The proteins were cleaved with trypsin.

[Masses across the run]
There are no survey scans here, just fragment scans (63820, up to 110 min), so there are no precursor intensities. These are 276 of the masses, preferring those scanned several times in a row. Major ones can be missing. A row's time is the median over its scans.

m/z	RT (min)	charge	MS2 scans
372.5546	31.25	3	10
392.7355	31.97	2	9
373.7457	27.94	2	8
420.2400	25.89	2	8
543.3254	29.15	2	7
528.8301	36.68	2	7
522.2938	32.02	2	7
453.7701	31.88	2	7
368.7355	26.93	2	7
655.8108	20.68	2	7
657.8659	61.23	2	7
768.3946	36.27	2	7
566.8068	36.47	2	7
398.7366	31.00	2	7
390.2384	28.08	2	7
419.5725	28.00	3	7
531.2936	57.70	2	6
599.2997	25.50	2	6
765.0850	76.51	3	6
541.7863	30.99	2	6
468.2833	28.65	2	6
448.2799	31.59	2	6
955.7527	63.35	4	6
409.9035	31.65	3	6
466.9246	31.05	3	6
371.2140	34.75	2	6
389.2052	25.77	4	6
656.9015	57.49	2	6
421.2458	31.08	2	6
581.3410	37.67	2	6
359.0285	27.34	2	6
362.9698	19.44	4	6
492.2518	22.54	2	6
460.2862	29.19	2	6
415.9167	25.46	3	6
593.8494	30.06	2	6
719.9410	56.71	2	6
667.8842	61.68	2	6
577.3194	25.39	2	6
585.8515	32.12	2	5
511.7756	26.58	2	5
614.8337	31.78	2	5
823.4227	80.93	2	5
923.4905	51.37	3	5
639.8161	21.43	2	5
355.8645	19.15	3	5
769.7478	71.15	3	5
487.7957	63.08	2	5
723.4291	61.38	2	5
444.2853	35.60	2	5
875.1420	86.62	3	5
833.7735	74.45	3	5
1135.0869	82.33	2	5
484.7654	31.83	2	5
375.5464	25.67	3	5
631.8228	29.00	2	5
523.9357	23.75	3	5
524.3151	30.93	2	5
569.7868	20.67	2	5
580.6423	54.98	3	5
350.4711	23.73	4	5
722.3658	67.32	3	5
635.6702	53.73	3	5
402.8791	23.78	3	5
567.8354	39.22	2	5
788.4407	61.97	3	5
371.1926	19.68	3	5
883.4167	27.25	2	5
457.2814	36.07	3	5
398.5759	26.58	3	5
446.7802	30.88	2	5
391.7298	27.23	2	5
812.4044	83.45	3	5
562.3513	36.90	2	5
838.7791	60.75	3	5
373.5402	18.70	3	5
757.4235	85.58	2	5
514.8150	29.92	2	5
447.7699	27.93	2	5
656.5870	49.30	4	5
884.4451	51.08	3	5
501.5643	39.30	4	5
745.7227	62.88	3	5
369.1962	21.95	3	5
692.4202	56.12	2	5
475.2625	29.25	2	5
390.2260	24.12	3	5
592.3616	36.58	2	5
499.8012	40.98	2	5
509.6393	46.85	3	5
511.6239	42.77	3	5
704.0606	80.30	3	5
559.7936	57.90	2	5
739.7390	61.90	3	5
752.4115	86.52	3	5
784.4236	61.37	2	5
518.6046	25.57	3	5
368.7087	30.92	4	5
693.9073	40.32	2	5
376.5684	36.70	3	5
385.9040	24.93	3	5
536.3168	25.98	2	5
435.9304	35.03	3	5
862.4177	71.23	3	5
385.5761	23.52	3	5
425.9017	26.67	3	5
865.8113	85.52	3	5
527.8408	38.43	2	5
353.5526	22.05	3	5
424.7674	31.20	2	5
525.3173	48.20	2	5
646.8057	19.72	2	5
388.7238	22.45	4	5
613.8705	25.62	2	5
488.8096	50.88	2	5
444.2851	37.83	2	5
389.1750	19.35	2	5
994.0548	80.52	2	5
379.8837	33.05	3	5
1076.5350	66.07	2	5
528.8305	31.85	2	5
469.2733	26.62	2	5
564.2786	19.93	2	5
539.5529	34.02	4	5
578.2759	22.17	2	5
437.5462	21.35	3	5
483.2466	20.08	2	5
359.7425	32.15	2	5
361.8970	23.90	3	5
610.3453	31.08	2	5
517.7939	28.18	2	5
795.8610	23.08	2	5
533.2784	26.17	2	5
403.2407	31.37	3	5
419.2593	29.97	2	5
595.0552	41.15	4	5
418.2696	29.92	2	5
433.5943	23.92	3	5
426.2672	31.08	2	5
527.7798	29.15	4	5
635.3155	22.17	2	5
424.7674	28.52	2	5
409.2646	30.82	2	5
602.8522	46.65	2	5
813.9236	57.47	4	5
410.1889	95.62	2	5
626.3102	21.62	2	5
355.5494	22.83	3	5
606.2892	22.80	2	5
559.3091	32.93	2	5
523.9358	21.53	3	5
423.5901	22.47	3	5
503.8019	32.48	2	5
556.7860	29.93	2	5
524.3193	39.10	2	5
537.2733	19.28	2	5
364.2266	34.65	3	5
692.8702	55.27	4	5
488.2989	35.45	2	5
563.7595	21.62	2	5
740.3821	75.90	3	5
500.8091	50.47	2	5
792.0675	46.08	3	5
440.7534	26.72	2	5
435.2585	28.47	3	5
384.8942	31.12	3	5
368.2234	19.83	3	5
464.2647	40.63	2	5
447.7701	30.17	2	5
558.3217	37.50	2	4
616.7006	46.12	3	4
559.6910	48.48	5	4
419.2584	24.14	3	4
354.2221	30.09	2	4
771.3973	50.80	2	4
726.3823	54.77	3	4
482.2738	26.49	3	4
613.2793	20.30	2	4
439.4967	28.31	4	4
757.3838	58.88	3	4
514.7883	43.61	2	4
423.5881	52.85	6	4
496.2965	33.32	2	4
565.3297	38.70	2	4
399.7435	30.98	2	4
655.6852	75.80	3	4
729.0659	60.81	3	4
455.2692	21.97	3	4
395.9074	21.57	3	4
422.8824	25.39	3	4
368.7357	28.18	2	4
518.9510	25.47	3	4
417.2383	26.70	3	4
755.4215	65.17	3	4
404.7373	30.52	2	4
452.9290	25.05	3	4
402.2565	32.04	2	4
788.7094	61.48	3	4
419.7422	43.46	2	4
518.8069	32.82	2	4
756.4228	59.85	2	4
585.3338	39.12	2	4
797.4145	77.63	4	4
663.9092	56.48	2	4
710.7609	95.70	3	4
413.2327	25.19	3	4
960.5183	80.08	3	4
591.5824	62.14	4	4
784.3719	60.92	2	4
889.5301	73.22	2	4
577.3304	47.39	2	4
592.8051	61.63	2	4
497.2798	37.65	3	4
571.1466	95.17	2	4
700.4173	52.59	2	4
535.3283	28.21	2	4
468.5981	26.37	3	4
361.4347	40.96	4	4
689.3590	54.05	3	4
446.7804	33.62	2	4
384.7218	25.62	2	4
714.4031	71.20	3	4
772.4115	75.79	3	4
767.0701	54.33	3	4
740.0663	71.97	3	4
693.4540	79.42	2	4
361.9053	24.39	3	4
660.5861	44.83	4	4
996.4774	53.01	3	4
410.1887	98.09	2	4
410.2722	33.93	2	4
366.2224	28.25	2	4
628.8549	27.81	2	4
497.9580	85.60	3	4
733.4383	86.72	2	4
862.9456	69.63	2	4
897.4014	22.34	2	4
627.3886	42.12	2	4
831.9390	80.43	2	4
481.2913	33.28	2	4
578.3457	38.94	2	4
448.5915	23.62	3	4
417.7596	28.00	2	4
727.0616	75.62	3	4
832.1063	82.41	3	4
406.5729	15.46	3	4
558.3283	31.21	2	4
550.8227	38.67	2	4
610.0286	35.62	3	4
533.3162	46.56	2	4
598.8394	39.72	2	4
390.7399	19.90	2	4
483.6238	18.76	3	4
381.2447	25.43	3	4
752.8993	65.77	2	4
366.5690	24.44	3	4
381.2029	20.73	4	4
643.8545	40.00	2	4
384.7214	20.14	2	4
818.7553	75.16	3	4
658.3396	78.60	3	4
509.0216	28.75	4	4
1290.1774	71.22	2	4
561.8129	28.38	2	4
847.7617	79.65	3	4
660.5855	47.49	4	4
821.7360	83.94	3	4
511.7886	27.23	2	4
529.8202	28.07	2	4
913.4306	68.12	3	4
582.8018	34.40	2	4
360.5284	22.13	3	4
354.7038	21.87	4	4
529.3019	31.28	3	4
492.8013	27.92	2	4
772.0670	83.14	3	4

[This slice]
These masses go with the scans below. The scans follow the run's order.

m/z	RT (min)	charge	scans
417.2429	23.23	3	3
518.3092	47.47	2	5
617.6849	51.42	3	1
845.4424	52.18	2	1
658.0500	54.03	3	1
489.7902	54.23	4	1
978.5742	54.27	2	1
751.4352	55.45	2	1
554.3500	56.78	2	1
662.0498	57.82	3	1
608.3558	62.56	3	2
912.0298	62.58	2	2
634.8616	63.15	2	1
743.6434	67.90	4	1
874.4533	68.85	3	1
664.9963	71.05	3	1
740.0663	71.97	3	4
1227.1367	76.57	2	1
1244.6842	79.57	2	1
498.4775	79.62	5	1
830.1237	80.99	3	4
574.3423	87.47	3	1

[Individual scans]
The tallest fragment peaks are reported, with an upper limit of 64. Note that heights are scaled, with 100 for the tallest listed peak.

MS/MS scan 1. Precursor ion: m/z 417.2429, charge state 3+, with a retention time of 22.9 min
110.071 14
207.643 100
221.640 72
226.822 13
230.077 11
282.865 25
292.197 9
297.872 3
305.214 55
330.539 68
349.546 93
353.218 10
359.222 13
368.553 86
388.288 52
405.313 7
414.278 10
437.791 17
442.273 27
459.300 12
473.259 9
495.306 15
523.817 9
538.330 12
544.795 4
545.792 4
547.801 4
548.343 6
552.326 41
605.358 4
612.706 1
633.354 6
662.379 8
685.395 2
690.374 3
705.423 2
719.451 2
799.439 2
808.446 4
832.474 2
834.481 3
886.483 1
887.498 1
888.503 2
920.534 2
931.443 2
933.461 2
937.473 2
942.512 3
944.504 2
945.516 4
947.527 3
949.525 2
Fragment ions: 808.446 = y6; 442.273 = b1; 221.640 = b1(2+); 437.791 = b2(2+); 495.306 = b3(2+); 523.817 = b4(2+); 552.326 = b5(2+); 414.278 = a1; 230.077 = internal-DGG; 605.358 = internal-K(tmtpro)DG; 662.379 = internal-K(tmtpro)DGG; 110.071 = immonium H; 305.214 = whole tag
Best hit: (tmtpro)-HK(tmtpro)DGGAG (0.95)

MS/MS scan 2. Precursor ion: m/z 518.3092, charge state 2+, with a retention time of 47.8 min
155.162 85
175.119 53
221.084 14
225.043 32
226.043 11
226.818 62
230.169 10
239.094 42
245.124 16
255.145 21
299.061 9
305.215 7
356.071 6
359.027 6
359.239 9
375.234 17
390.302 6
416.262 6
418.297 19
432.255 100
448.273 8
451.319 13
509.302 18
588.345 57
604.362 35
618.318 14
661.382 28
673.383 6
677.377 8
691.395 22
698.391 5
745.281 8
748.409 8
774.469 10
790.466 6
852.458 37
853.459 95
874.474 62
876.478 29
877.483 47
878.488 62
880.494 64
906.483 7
Fragment ions: 175.119 = y1; 375.234 = y3; 432.255 = y4; 618.318 = y6; 418.297 = b1; 604.362 = b3; 661.382 = b4; 774.469 = b5; 245.124 = y2-NH3; 390.302 = a1; 509.302 = prec-H2O(2+); 305.215 = whole tag
Best hit: (tmtpro)-IADGLSR (0.90)

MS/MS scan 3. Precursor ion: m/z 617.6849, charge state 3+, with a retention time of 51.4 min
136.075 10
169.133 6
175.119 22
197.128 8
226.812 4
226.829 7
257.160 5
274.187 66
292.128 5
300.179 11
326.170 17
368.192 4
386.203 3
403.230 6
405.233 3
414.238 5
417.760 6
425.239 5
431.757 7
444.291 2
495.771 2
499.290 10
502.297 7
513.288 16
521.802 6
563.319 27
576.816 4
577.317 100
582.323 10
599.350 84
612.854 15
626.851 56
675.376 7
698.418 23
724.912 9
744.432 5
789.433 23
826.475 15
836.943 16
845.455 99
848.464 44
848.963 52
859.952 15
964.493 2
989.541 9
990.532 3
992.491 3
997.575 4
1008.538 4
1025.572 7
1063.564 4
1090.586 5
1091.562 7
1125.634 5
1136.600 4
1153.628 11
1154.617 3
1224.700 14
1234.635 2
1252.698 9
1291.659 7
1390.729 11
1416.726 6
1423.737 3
Fragment ions: 175.119 = y1; 274.187 = y2; 403.230 = y3; 502.297 = y4; 599.350 = y5; 300.179 = y5(2+); 698.418 = y6; 826.475 = y7; 989.541 = y8; 1090.586 = y9; 1234.635 = y11; 1291.659 = y12; 1390.729 = y13; 431.757 = b6(2+); 1025.572 = b7; 513.288 = b7(2+); 1153.628 = b8; 577.317 = b8(2+); 1252.698 = b9; 626.851 = b9(2+); 675.376 = b10(2+); 724.912 = b11(2+); 789.433 = b12(2+); 257.160 = y2-NH3; 386.203 = y3-NH3; 582.323 = y5-NH3; 744.432 = b5-NH3; 1008.538 = b7-NH3; 1136.600 = b8-NH3; 997.575 = a7; 1125.634 = a8; 1224.700 = a9; 169.133 = internal-VP-CO; 197.128 = internal-VP; 292.128 = internal-YQ; 326.170 = internal-PVE; 425.239 = internal-VPVE; 136.075 = immonium Y
Best hit: (tmtpro)-RVGGSTYQVPVEVR (0.99)

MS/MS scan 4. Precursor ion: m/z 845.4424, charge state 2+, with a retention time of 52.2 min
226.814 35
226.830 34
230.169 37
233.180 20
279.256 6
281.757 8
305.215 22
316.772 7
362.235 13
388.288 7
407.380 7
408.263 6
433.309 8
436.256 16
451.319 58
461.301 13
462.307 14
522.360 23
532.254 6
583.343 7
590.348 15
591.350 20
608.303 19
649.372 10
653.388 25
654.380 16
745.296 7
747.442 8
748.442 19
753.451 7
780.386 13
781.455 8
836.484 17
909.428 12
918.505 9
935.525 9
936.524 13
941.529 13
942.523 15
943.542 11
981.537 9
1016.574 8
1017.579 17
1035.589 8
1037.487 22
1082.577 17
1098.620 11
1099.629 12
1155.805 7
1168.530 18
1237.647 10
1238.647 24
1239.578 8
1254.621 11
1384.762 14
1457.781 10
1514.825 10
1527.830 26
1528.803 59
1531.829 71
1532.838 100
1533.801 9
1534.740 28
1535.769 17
Fragment ions: 451.319 = y1; 522.360 = y2; 653.388 = y3; 781.455 = y4; 981.537 = y6; 1082.577 = y7; 1254.621 = y9; 436.256 = b1; 608.303 = b3; 780.386 = b5; 909.428 = b6; 1037.487 = b7; 1168.530 = b8; 1239.578 = b9; 433.309 = y1-H2O; 408.263 = a1; 305.215 = whole tag
Best hit: (tmtpro)-MGDTAEQMAK(tmtpro) (0.99)

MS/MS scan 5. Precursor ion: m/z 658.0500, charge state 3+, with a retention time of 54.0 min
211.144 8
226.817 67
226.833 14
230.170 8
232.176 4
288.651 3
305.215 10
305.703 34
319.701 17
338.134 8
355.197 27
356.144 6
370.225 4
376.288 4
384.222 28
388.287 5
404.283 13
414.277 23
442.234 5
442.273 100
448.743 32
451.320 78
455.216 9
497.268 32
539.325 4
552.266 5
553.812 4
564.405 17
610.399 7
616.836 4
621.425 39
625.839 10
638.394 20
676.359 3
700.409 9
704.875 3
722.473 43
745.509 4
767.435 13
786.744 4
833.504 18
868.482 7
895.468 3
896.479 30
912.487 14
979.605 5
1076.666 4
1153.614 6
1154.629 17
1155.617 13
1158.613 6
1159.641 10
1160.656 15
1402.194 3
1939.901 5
Fragment ions: no assignments
Best hit: unassigned

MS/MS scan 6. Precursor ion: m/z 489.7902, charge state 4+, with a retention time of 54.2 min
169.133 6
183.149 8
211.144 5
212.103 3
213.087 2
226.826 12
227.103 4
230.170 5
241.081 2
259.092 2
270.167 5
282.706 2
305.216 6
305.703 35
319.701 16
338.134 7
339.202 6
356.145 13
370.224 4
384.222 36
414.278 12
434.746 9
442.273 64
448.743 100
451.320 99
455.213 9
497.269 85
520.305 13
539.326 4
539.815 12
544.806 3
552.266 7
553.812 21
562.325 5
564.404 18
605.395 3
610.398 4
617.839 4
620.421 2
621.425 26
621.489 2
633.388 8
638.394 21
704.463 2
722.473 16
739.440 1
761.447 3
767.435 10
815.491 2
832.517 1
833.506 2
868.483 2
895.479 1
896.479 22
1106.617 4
Fragment ions: 451.320 = y1; 564.404 = y2; 282.706 = y2(2+); 621.425 = y3; 722.473 = y4; 442.273 = b1; 539.326 = b2; 270.167 = b2(2+); 638.394 = b3; 319.701 = b3(2+); 767.435 = b4; 384.222 = b4(2+); 896.479 = b5; 448.743 = b5(2+); 497.269 = b6(2+); 1106.617 = b7; 553.812 = b7(2+); 617.839 = b8(2+); 704.463 = y4-H2O; 832.517 = y5-H2O; 833.506 = y5-NH3; 544.806 = b7-H2O(2+); 414.278 = a1; 610.398 = a3; 739.440 = a4; 868.483 = a5; 183.149 = internal-PL-CO; 211.144 = internal-PL; 227.103 = internal-EP; 241.081 = internal-EE-H2O; 259.092 = internal-EE; 338.134 = internal-EEP-H2O; 339.202 = internal-PLQ; 356.145 = internal-EEP; 455.213 = internal-PVEE; 552.266 = internal-PVEEP; 305.216 = whole tag
Best hit: (tmtpro)-HPVEEPLQTGIK(tmtpro) (0.99)

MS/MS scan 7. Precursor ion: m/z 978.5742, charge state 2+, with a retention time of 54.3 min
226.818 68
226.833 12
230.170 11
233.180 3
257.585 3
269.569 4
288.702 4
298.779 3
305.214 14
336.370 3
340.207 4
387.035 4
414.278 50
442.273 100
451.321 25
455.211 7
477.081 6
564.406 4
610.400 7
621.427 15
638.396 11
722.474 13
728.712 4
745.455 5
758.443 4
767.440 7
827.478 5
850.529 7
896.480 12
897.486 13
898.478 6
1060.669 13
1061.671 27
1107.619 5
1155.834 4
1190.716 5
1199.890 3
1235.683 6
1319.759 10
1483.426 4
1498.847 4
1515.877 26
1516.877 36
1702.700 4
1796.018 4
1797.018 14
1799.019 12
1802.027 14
The same neutral mass as scan 6, in a different charge state and at about the same time. The peaks in common include that scan's b1, b3, b4, b5, y1, y2, y3 and y4.
Fragment ions: 451.321 = y1; 564.406 = y2; 621.427 = y3; 722.474 = y4; 850.529 = y5; 1060.669 = y7; 442.273 = b1; 638.396 = b3; 767.440 = b4; 896.480 = b5; 414.278 = a1; 610.400 = a3; 455.211 = internal-PVEE; 305.214 = whole tag; 897.486 = b5 M+1
Best hit: (tmtpro)-HPVEEPLQTGIK(tmtpro) (0.99)

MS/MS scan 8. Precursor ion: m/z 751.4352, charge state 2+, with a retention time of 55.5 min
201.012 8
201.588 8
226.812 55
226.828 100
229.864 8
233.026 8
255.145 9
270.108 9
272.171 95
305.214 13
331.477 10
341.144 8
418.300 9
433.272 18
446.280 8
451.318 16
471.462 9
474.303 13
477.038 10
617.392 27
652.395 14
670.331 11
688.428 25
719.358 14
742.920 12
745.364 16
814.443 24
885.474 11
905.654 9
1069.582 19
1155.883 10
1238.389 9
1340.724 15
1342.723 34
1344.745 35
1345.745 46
Fragment ions: 474.303 = y4; 814.443 = y7; 885.474 = y8; 1069.582 = y10; 433.272 = b1; 617.392 = b3; 688.428 = b4; 742.920 = prec-NH3(2+); 305.214 = whole tag
Best hit: (tmtpro)-QALAPNEVSLR (0.90)

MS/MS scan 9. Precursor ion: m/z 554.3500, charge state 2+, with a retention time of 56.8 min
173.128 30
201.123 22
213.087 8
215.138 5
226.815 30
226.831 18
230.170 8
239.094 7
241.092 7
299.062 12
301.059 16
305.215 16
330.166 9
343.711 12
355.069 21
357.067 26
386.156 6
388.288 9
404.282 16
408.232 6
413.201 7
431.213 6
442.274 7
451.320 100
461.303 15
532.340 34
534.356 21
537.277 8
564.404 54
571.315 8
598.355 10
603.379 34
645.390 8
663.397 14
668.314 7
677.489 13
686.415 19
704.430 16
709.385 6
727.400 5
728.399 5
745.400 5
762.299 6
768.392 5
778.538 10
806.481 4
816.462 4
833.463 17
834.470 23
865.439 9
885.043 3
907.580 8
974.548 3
Fragment ions: 451.320 = y1; 564.404 = y2; 677.489 = y3; 778.538 = y4; 907.580 = y5; 201.123 = b2; 330.166 = b3; 431.213 = b4; 413.201 = b4-H2O; 173.128 = a2; 305.215 = whole tag
Best hit: TVETLLK(tmtpro) (0.98)

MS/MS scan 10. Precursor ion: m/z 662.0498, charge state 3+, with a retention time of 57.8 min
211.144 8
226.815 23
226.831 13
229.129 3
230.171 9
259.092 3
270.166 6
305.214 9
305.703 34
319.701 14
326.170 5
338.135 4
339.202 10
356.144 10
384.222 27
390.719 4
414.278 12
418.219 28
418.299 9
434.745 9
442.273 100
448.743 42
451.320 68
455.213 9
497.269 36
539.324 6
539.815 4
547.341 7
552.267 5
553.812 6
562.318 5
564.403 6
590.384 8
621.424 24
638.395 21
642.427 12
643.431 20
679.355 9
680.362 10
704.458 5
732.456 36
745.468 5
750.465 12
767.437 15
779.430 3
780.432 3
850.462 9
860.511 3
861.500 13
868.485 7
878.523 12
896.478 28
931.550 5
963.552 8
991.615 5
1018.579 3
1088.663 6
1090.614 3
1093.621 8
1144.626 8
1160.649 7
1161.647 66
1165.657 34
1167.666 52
Against scan 7, the neutral mass is about 27.99 Da heavier. Recurring here: that scan's b1, b3, b4, b5, y1, y2 and y3. Moved by the same mass: scan 7's y4 to 750.465, y5 to 878.523, y7 to 1088.663.
Fragment ions: 451.320 = y1; 564.403 = y2; 621.424 = y3; 750.465 = y4; 878.523 = y5; 991.615 = y6; 1088.663 = y7; 442.273 = b1; 539.324 = b2; 270.166 = b2(2+); 638.395 = b3; 319.701 = b3(2+); 767.437 = b4; 384.222 = b4(2+); 896.478 = b5; 448.743 = b5(2+); 497.269 = b6(2+); 553.812 = b7(2+); 732.456 = y4-H2O; 860.511 = y5-H2O; 861.500 = y5-NH3; 414.278 = a1; 868.485 = a5; 211.144 = internal-PL; 259.092 = internal-EE; 326.170 = internal-PVE; 338.135 = internal-EEP-H2O; 339.202 = internal-PLQ; 356.144 = internal-EEP; 455.213 = internal-PVEE; 552.267 = internal-PVEEP; 305.214 = whole tag
Best hit: (tmtpro)-HPVEEPLQT(fo)GIK(tmtpro) (0.90)

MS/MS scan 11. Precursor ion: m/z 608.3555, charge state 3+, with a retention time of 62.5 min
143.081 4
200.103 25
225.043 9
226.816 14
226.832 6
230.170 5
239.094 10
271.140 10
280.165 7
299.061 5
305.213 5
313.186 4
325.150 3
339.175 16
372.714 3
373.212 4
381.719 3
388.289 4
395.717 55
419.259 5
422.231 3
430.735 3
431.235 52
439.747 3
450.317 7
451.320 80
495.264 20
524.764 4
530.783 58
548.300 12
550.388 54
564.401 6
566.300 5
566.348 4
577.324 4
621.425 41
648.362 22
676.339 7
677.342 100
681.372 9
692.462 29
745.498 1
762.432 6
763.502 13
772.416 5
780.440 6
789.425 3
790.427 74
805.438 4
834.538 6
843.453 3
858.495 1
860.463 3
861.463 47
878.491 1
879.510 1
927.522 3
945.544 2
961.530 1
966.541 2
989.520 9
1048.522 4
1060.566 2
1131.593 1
Fragment ions: 451.320 = y1; 550.388 = y2; 621.425 = y3; 692.462 = y4; 763.502 = y5; 834.538 = y6; 419.259 = b1; 548.300 = b2; 677.342 = b3; 790.427 = b4; 861.463 = b5; 989.520 = b6; 1060.566 = b7; 1131.593 = b8; 772.416 = b4-H2O; 843.453 = b5-H2O; 762.432 = a4; 961.530 = a6; 143.081 = internal-AA; 200.103 = internal-AQ; 271.140 = internal-AQA; 313.186 = internal-IAQ; 305.213 = whole tag
Best hit: (tmtpro)-NEEIAQAAAAVK(tmtpro) (0.99)

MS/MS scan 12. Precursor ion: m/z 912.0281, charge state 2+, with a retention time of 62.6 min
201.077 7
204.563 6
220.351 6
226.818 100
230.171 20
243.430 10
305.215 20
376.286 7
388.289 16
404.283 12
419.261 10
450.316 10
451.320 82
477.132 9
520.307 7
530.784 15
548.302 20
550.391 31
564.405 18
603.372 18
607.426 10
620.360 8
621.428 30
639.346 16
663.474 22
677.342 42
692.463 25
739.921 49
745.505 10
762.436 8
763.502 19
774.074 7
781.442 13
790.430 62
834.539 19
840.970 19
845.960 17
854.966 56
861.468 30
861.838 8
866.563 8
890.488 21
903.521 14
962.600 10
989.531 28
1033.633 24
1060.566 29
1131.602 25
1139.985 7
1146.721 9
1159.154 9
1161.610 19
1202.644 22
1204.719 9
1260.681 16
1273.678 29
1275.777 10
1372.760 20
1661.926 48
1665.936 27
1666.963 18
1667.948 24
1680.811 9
The same neutral mass as scan 11, at another charge and at about the same time. Shared peaks include that scan's b7, b8, y1, y2, y3, y4, y5 and y6.
Fragment ions: 451.320 = y1; 550.391 = y2; 621.428 = y3; 692.463 = y4; 763.502 = y5; 834.539 = y6; 962.600 = y7; 1033.633 = y8; 1146.721 = y9; 1275.777 = y10; 419.261 = b1; 548.302 = b2; 677.342 = b3; 790.430 = b4; 861.468 = b5; 989.531 = b6; 1060.566 = b7; 1131.602 = b8; 1202.644 = b9; 1273.678 = b10; 1372.760 = b11; 520.307 = a2; 762.436 = a4; 903.521 = prec-NH3(2+); 305.215 = whole tag
Best hit: (tmtpro)-NEEIAQAAAAVK(tmtpro) (0.99)

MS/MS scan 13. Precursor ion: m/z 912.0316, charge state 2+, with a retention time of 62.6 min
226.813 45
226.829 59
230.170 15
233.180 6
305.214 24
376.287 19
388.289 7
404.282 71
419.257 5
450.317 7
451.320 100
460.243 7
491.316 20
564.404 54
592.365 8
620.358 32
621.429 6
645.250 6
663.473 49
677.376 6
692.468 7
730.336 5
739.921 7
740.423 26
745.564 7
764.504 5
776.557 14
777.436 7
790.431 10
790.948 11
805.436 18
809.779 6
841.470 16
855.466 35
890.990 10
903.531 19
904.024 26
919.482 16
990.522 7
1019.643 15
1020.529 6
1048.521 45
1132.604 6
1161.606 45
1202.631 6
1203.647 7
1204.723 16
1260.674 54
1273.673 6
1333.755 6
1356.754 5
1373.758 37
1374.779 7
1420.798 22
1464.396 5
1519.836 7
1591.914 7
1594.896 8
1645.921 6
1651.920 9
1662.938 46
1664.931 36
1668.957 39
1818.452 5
The same neutral mass as scan 11, in a different charge state and at about the same time. Recurring here: that scan's b1, b4, y1, y3 and y4.
Fragment ions: 451.320 = y1; 621.429 = y3; 692.468 = y4; 419.257 = b1; 790.431 = b4; 1202.631 = b9; 1273.673 = b10; 903.531 = prec-NH3(2+); 305.214 = whole tag
Best hit: (tmtpro)-NEEIAQAAAAVK(tmtpro) (0.90)

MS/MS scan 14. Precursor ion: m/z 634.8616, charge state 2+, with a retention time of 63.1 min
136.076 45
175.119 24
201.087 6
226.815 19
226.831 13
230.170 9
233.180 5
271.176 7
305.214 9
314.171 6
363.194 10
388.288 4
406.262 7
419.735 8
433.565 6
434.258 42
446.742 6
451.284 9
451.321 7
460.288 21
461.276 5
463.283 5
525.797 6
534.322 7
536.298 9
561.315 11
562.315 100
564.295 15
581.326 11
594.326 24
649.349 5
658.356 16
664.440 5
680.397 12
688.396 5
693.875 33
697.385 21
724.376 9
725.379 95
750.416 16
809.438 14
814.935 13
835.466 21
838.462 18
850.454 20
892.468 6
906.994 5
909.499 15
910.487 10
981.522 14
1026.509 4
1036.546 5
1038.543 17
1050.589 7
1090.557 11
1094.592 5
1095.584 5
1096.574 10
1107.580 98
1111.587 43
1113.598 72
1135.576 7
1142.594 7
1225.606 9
Fragment ions: 175.119 = y1; 460.288 = y4; 688.396 = y6; 835.466 = y7; 434.258 = b1; 581.326 = b2; 680.397 = b3; 809.438 = b4; 910.487 = b5; 981.522 = b6; 271.176 = y2-NH3; 892.468 = b5-H2O; 406.262 = a1; 305.214 = whole tag
Best hit: (tmtpro)-EFVETALR (0.99)
Looks chimeric with: (tmtpro)-EQYLAELAQHEQEGK(tmtpro)R [z=4] - 562.315 = b2; 664.440 = y3; 725.379 = b3; 838.462 = b4; 909.499 = b5; 1038.543 = b6; 1050.589 = y6

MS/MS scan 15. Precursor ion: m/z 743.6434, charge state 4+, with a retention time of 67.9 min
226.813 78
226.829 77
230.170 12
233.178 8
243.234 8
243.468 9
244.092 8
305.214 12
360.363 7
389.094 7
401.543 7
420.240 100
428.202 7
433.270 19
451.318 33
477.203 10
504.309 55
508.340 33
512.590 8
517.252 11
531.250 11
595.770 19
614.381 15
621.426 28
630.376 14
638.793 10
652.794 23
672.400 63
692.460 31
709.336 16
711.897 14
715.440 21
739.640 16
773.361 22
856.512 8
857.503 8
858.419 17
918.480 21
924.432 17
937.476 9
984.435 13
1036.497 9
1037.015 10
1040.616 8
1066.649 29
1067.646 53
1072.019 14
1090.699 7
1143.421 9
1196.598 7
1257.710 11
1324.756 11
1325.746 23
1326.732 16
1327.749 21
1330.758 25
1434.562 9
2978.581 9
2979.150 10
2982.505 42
Fragment ions: 451.318 = y1; 508.340 = y2; 621.426 = y3; 692.460 = y4; 420.240 = b1; 924.432 = b5; 531.250 = b6(2+); 595.770 = b7(2+); 652.794 = b8(2+); 709.336 = b9(2+); 773.361 = b10(2+); 858.419 = b12(2+); 1036.497 = b15(2+); 1072.019 = b16(2+); 517.252 = b2-NH3; 305.214 = whole tag
Best hit: (tmtpro)-N(deam)NEFNHENLQLGINEAHALGK(tmtpro) (0.90)

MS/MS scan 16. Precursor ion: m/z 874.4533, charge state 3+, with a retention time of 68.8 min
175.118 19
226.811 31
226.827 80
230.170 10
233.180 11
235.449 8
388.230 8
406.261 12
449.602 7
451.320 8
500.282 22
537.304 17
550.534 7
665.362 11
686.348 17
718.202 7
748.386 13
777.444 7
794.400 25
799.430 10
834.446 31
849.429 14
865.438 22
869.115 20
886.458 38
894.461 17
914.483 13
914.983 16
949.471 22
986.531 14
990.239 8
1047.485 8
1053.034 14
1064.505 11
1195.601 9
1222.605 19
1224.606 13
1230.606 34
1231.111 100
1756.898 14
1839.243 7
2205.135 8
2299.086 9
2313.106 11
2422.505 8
Fragment ions: 175.118 = y1; 388.230 = y3; 834.446 = y7; 949.471 = y8; 1064.505 = y9; 1756.898 = y12; 914.483 = y13(2+); 406.261 = b1; 537.304 = b2; 665.362 = b3; 794.400 = b4; 865.438 = b5; 894.461 = b10(2+); 1053.034 = b13(2+); 1047.485 = y9-NH3; 914.983 = y13(2+) M+1
Best hit: (tmtpro)-TMQEAPK(tmtpro)YDDVFAEVNR (0.99)

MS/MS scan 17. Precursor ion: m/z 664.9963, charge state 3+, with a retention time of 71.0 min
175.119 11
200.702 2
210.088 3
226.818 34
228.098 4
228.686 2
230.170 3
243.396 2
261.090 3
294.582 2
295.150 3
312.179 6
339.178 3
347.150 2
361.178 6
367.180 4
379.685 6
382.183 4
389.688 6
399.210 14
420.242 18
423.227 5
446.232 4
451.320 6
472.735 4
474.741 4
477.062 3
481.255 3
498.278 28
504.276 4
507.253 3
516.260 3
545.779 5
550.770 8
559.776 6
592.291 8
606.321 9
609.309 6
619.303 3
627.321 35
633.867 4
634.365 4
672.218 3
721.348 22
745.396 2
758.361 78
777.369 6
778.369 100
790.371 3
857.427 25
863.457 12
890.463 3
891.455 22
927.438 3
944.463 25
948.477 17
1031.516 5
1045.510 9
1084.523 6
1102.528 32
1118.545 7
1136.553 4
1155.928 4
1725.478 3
Fragment ions: 175.119 = y1; 312.179 = y2; 399.210 = y3; 498.278 = y4; 627.321 = y5; 758.361 = y6; 379.685 = y6(2+); 857.427 = y7; 944.463 = y8; 472.735 = y8(2+); 1045.510 = y9; 1102.528 = y10; 420.242 = b1; 606.321 = b2; 721.348 = b3; 778.369 = b4; 891.455 = b5; 948.477 = b6; 1136.553 = b8; 295.150 = y2-NH3; 382.183 = y3-NH3; 481.255 = y4-NH3; 609.309 = y5-H2O; 927.438 = y8-NH3; 1084.523 = y10-H2O; 1031.516 = b7-H2O; 1118.545 = b8-H2O; 863.457 = a5; 261.090 = internal-ME
Best hit: (tmtpro)-DWN(deam)GLGTSVMEVSHR (0.99)

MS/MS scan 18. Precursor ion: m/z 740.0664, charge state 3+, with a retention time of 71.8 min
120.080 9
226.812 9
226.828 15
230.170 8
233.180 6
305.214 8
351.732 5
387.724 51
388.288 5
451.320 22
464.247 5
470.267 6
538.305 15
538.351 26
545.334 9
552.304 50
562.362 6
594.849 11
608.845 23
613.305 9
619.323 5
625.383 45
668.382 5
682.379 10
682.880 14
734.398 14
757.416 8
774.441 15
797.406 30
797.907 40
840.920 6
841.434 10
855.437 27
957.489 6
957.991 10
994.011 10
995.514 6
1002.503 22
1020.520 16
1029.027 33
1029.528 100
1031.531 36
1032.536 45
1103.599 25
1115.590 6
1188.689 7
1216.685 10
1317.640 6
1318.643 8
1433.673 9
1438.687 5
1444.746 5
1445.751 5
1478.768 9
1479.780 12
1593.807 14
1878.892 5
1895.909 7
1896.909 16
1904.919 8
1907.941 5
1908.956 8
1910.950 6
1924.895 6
Fragment ions: 451.320 = y1; 538.351 = y2; 625.383 = y3; 855.437 = y5; 1002.503 = y6; 1115.590 = y7; 1444.746 = y10; 562.362 = b2; 774.441 = b4; 387.724 = b4(2+); 1103.599 = b7; 552.304 = b7(2+); 1216.685 = b8; 608.845 = b8(2+); 682.379 = b9(2+); 1478.768 = b10; 1593.807 = b11; 797.406 = b11(2+); 840.920 = b12(2+); 545.334 = b2-NH3; 757.416 = b4-NH3; 1188.689 = a8; 120.080 = immonium F; 305.214 = whole tag; 682.880 = b9(2+) M+1; 797.907 = b11(2+) M+1; 1445.751 = y10 M+1; 1479.780 = b10 M+1
Best hit: (tmtpro)-TRPDLSEIFDDSSK(tmtpro) (0.99)

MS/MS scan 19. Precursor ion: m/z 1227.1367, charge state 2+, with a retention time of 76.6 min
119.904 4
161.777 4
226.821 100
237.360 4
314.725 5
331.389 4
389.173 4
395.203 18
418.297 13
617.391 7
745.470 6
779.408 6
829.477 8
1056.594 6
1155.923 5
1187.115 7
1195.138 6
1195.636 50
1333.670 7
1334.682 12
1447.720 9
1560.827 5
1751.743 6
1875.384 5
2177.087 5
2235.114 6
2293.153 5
Fragment ions: 395.203 = y3; 779.408 = y7; 1333.670 = y13; 1447.720 = y14; 1560.827 = y15; 418.297 = b1; 617.391 = b3; 829.477 = b5-CH4SO; 1056.594 = b7-CH4SO; 1195.138 = prec-CH4SO(2+); 1334.682 = y13 M+1
Best hit: (tmtpro)-LAQM(ox)EINPGGTLELGVDYGR (0.90)

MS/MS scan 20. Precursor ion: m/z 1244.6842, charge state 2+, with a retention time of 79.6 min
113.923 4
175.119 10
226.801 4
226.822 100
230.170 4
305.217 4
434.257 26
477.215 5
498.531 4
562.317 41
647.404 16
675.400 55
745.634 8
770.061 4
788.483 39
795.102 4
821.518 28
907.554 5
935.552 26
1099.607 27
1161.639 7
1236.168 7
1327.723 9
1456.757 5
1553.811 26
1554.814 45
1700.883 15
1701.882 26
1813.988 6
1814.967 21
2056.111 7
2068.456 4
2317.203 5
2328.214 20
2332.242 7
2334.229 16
Fragment ions: 175.119 = y1; 821.518 = y4; 1099.607 = y6; 1327.723 = y8; 1456.757 = y9; 1553.811 = y10; 1700.883 = y11; 434.257 = b1; 562.317 = b2; 675.400 = b3; 788.483 = b4; 935.552 = b5; 1161.639 = b7; 647.404 = a3; 907.554 = a5; 1236.168 = prec-NH3(2+); 305.217 = whole tag; 1554.814 = y10 M+1; 1701.882 = y11 M+1
Best hit: (tmtpro)-EQIIFPEIDYDK(tmtpro)VDR (0.99)

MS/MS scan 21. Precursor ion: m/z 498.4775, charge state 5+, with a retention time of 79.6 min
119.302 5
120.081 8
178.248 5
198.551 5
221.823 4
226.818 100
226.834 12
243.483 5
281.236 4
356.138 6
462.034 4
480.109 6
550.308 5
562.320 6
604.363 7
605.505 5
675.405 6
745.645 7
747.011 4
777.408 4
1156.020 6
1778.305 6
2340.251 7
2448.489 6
Fragment ions: 550.308 = y6(2+); 777.408 = y10(2+); 562.320 = b2; 675.405 = b3; 120.081 = immonium F
Best hit: (tmtpro)-EQIIFPEIDYDK(tmtpro)VDR (0.90)

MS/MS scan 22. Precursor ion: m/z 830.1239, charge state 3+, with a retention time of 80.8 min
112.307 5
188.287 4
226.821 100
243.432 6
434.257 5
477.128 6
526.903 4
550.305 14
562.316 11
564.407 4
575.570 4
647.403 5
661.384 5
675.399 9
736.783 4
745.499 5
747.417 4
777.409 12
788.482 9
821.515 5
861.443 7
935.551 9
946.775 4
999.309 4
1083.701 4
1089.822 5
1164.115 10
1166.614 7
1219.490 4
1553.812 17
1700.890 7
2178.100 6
The same neutral mass as scan 21, at another charge. Shared peaks include scan 21's b2, b3, y6(2+) and y10(2+).
Fragment ions: 821.515 = y4; 550.305 = y6(2+); 1553.812 = y10; 777.409 = y10(2+); 1700.890 = y11; 434.257 = b1; 562.316 = b2; 675.399 = b3; 788.482 = b4; 935.551 = b5; 647.403 = a3
Best hit: (tmtpro)-EQIIFPEIDYDK(tmtpro)VDR (0.99)

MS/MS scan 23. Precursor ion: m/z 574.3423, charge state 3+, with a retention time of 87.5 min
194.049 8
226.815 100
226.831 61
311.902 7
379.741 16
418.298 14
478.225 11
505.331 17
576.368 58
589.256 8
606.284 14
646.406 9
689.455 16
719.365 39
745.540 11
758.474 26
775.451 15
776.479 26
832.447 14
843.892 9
Fragment ions: 478.225 = y4; 606.284 = y5; 719.365 = y6; 832.447 = y7; 505.331 = b2; 576.368 = b3; 689.455 = b4; 776.479 = b5; 589.256 = y5-NH3; 758.474 = b5-H2O
Best hit: (tmtpro)-SLAISLILQDTSR (0.99)

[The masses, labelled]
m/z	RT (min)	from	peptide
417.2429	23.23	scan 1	(tmtpro)-HK(tmtpro)DGGAG
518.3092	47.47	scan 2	(tmtpro)-IADGLSR
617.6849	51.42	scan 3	(tmtpro)-RVGGSTYQVPVEVR
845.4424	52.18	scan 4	(tmtpro)-MGDTAEQMAK(tmtpro)
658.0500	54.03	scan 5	unknown
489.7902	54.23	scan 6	(tmtpro)-HPVEEPLQTGIK(tmtpro)
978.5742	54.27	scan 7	(tmtpro)-HPVEEPLQTGIK(tmtpro)
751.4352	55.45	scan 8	(tmtpro)-QALAPNEVSLR
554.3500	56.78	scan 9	TVETLLK(tmtpro)
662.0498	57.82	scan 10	(tmtpro)-HPVEEPLQT(fo)GIK(tmtpro)
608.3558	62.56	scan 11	(tmtpro)-NEEIAQAAAAVK(tmtpro)
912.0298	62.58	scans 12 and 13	(tmtpro)-NEEIAQAAAAVK(tmtpro)
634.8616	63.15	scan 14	(tmtpro)-EFVETALR
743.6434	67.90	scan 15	(tmtpro)-N(deam)NEFNHENLQLGINEAHALGK(tmtpro)
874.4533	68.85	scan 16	(tmtpro)-TMQEAPK(tmtpro)YDDVFAEVNR
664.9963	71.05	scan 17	(tmtpro)-DWN(deam)GLGTSVMEVSHR
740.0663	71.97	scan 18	(tmtpro)-TRPDLSEIFDDSSK(tmtpro)
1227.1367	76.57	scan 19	(tmtpro)-LAQM(ox)EINPGGTLELGVDYGR
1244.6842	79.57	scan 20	(tmtpro)-EQIIFPEIDYDK(tmtpro)VDR
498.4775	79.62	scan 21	(tmtpro)-EQIIFPEIDYDK(tmtpro)VDR
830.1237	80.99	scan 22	(tmtpro)-EQIIFPEIDYDK(tmtpro)VDR
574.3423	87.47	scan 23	(tmtpro)-SLAISLILQDTSR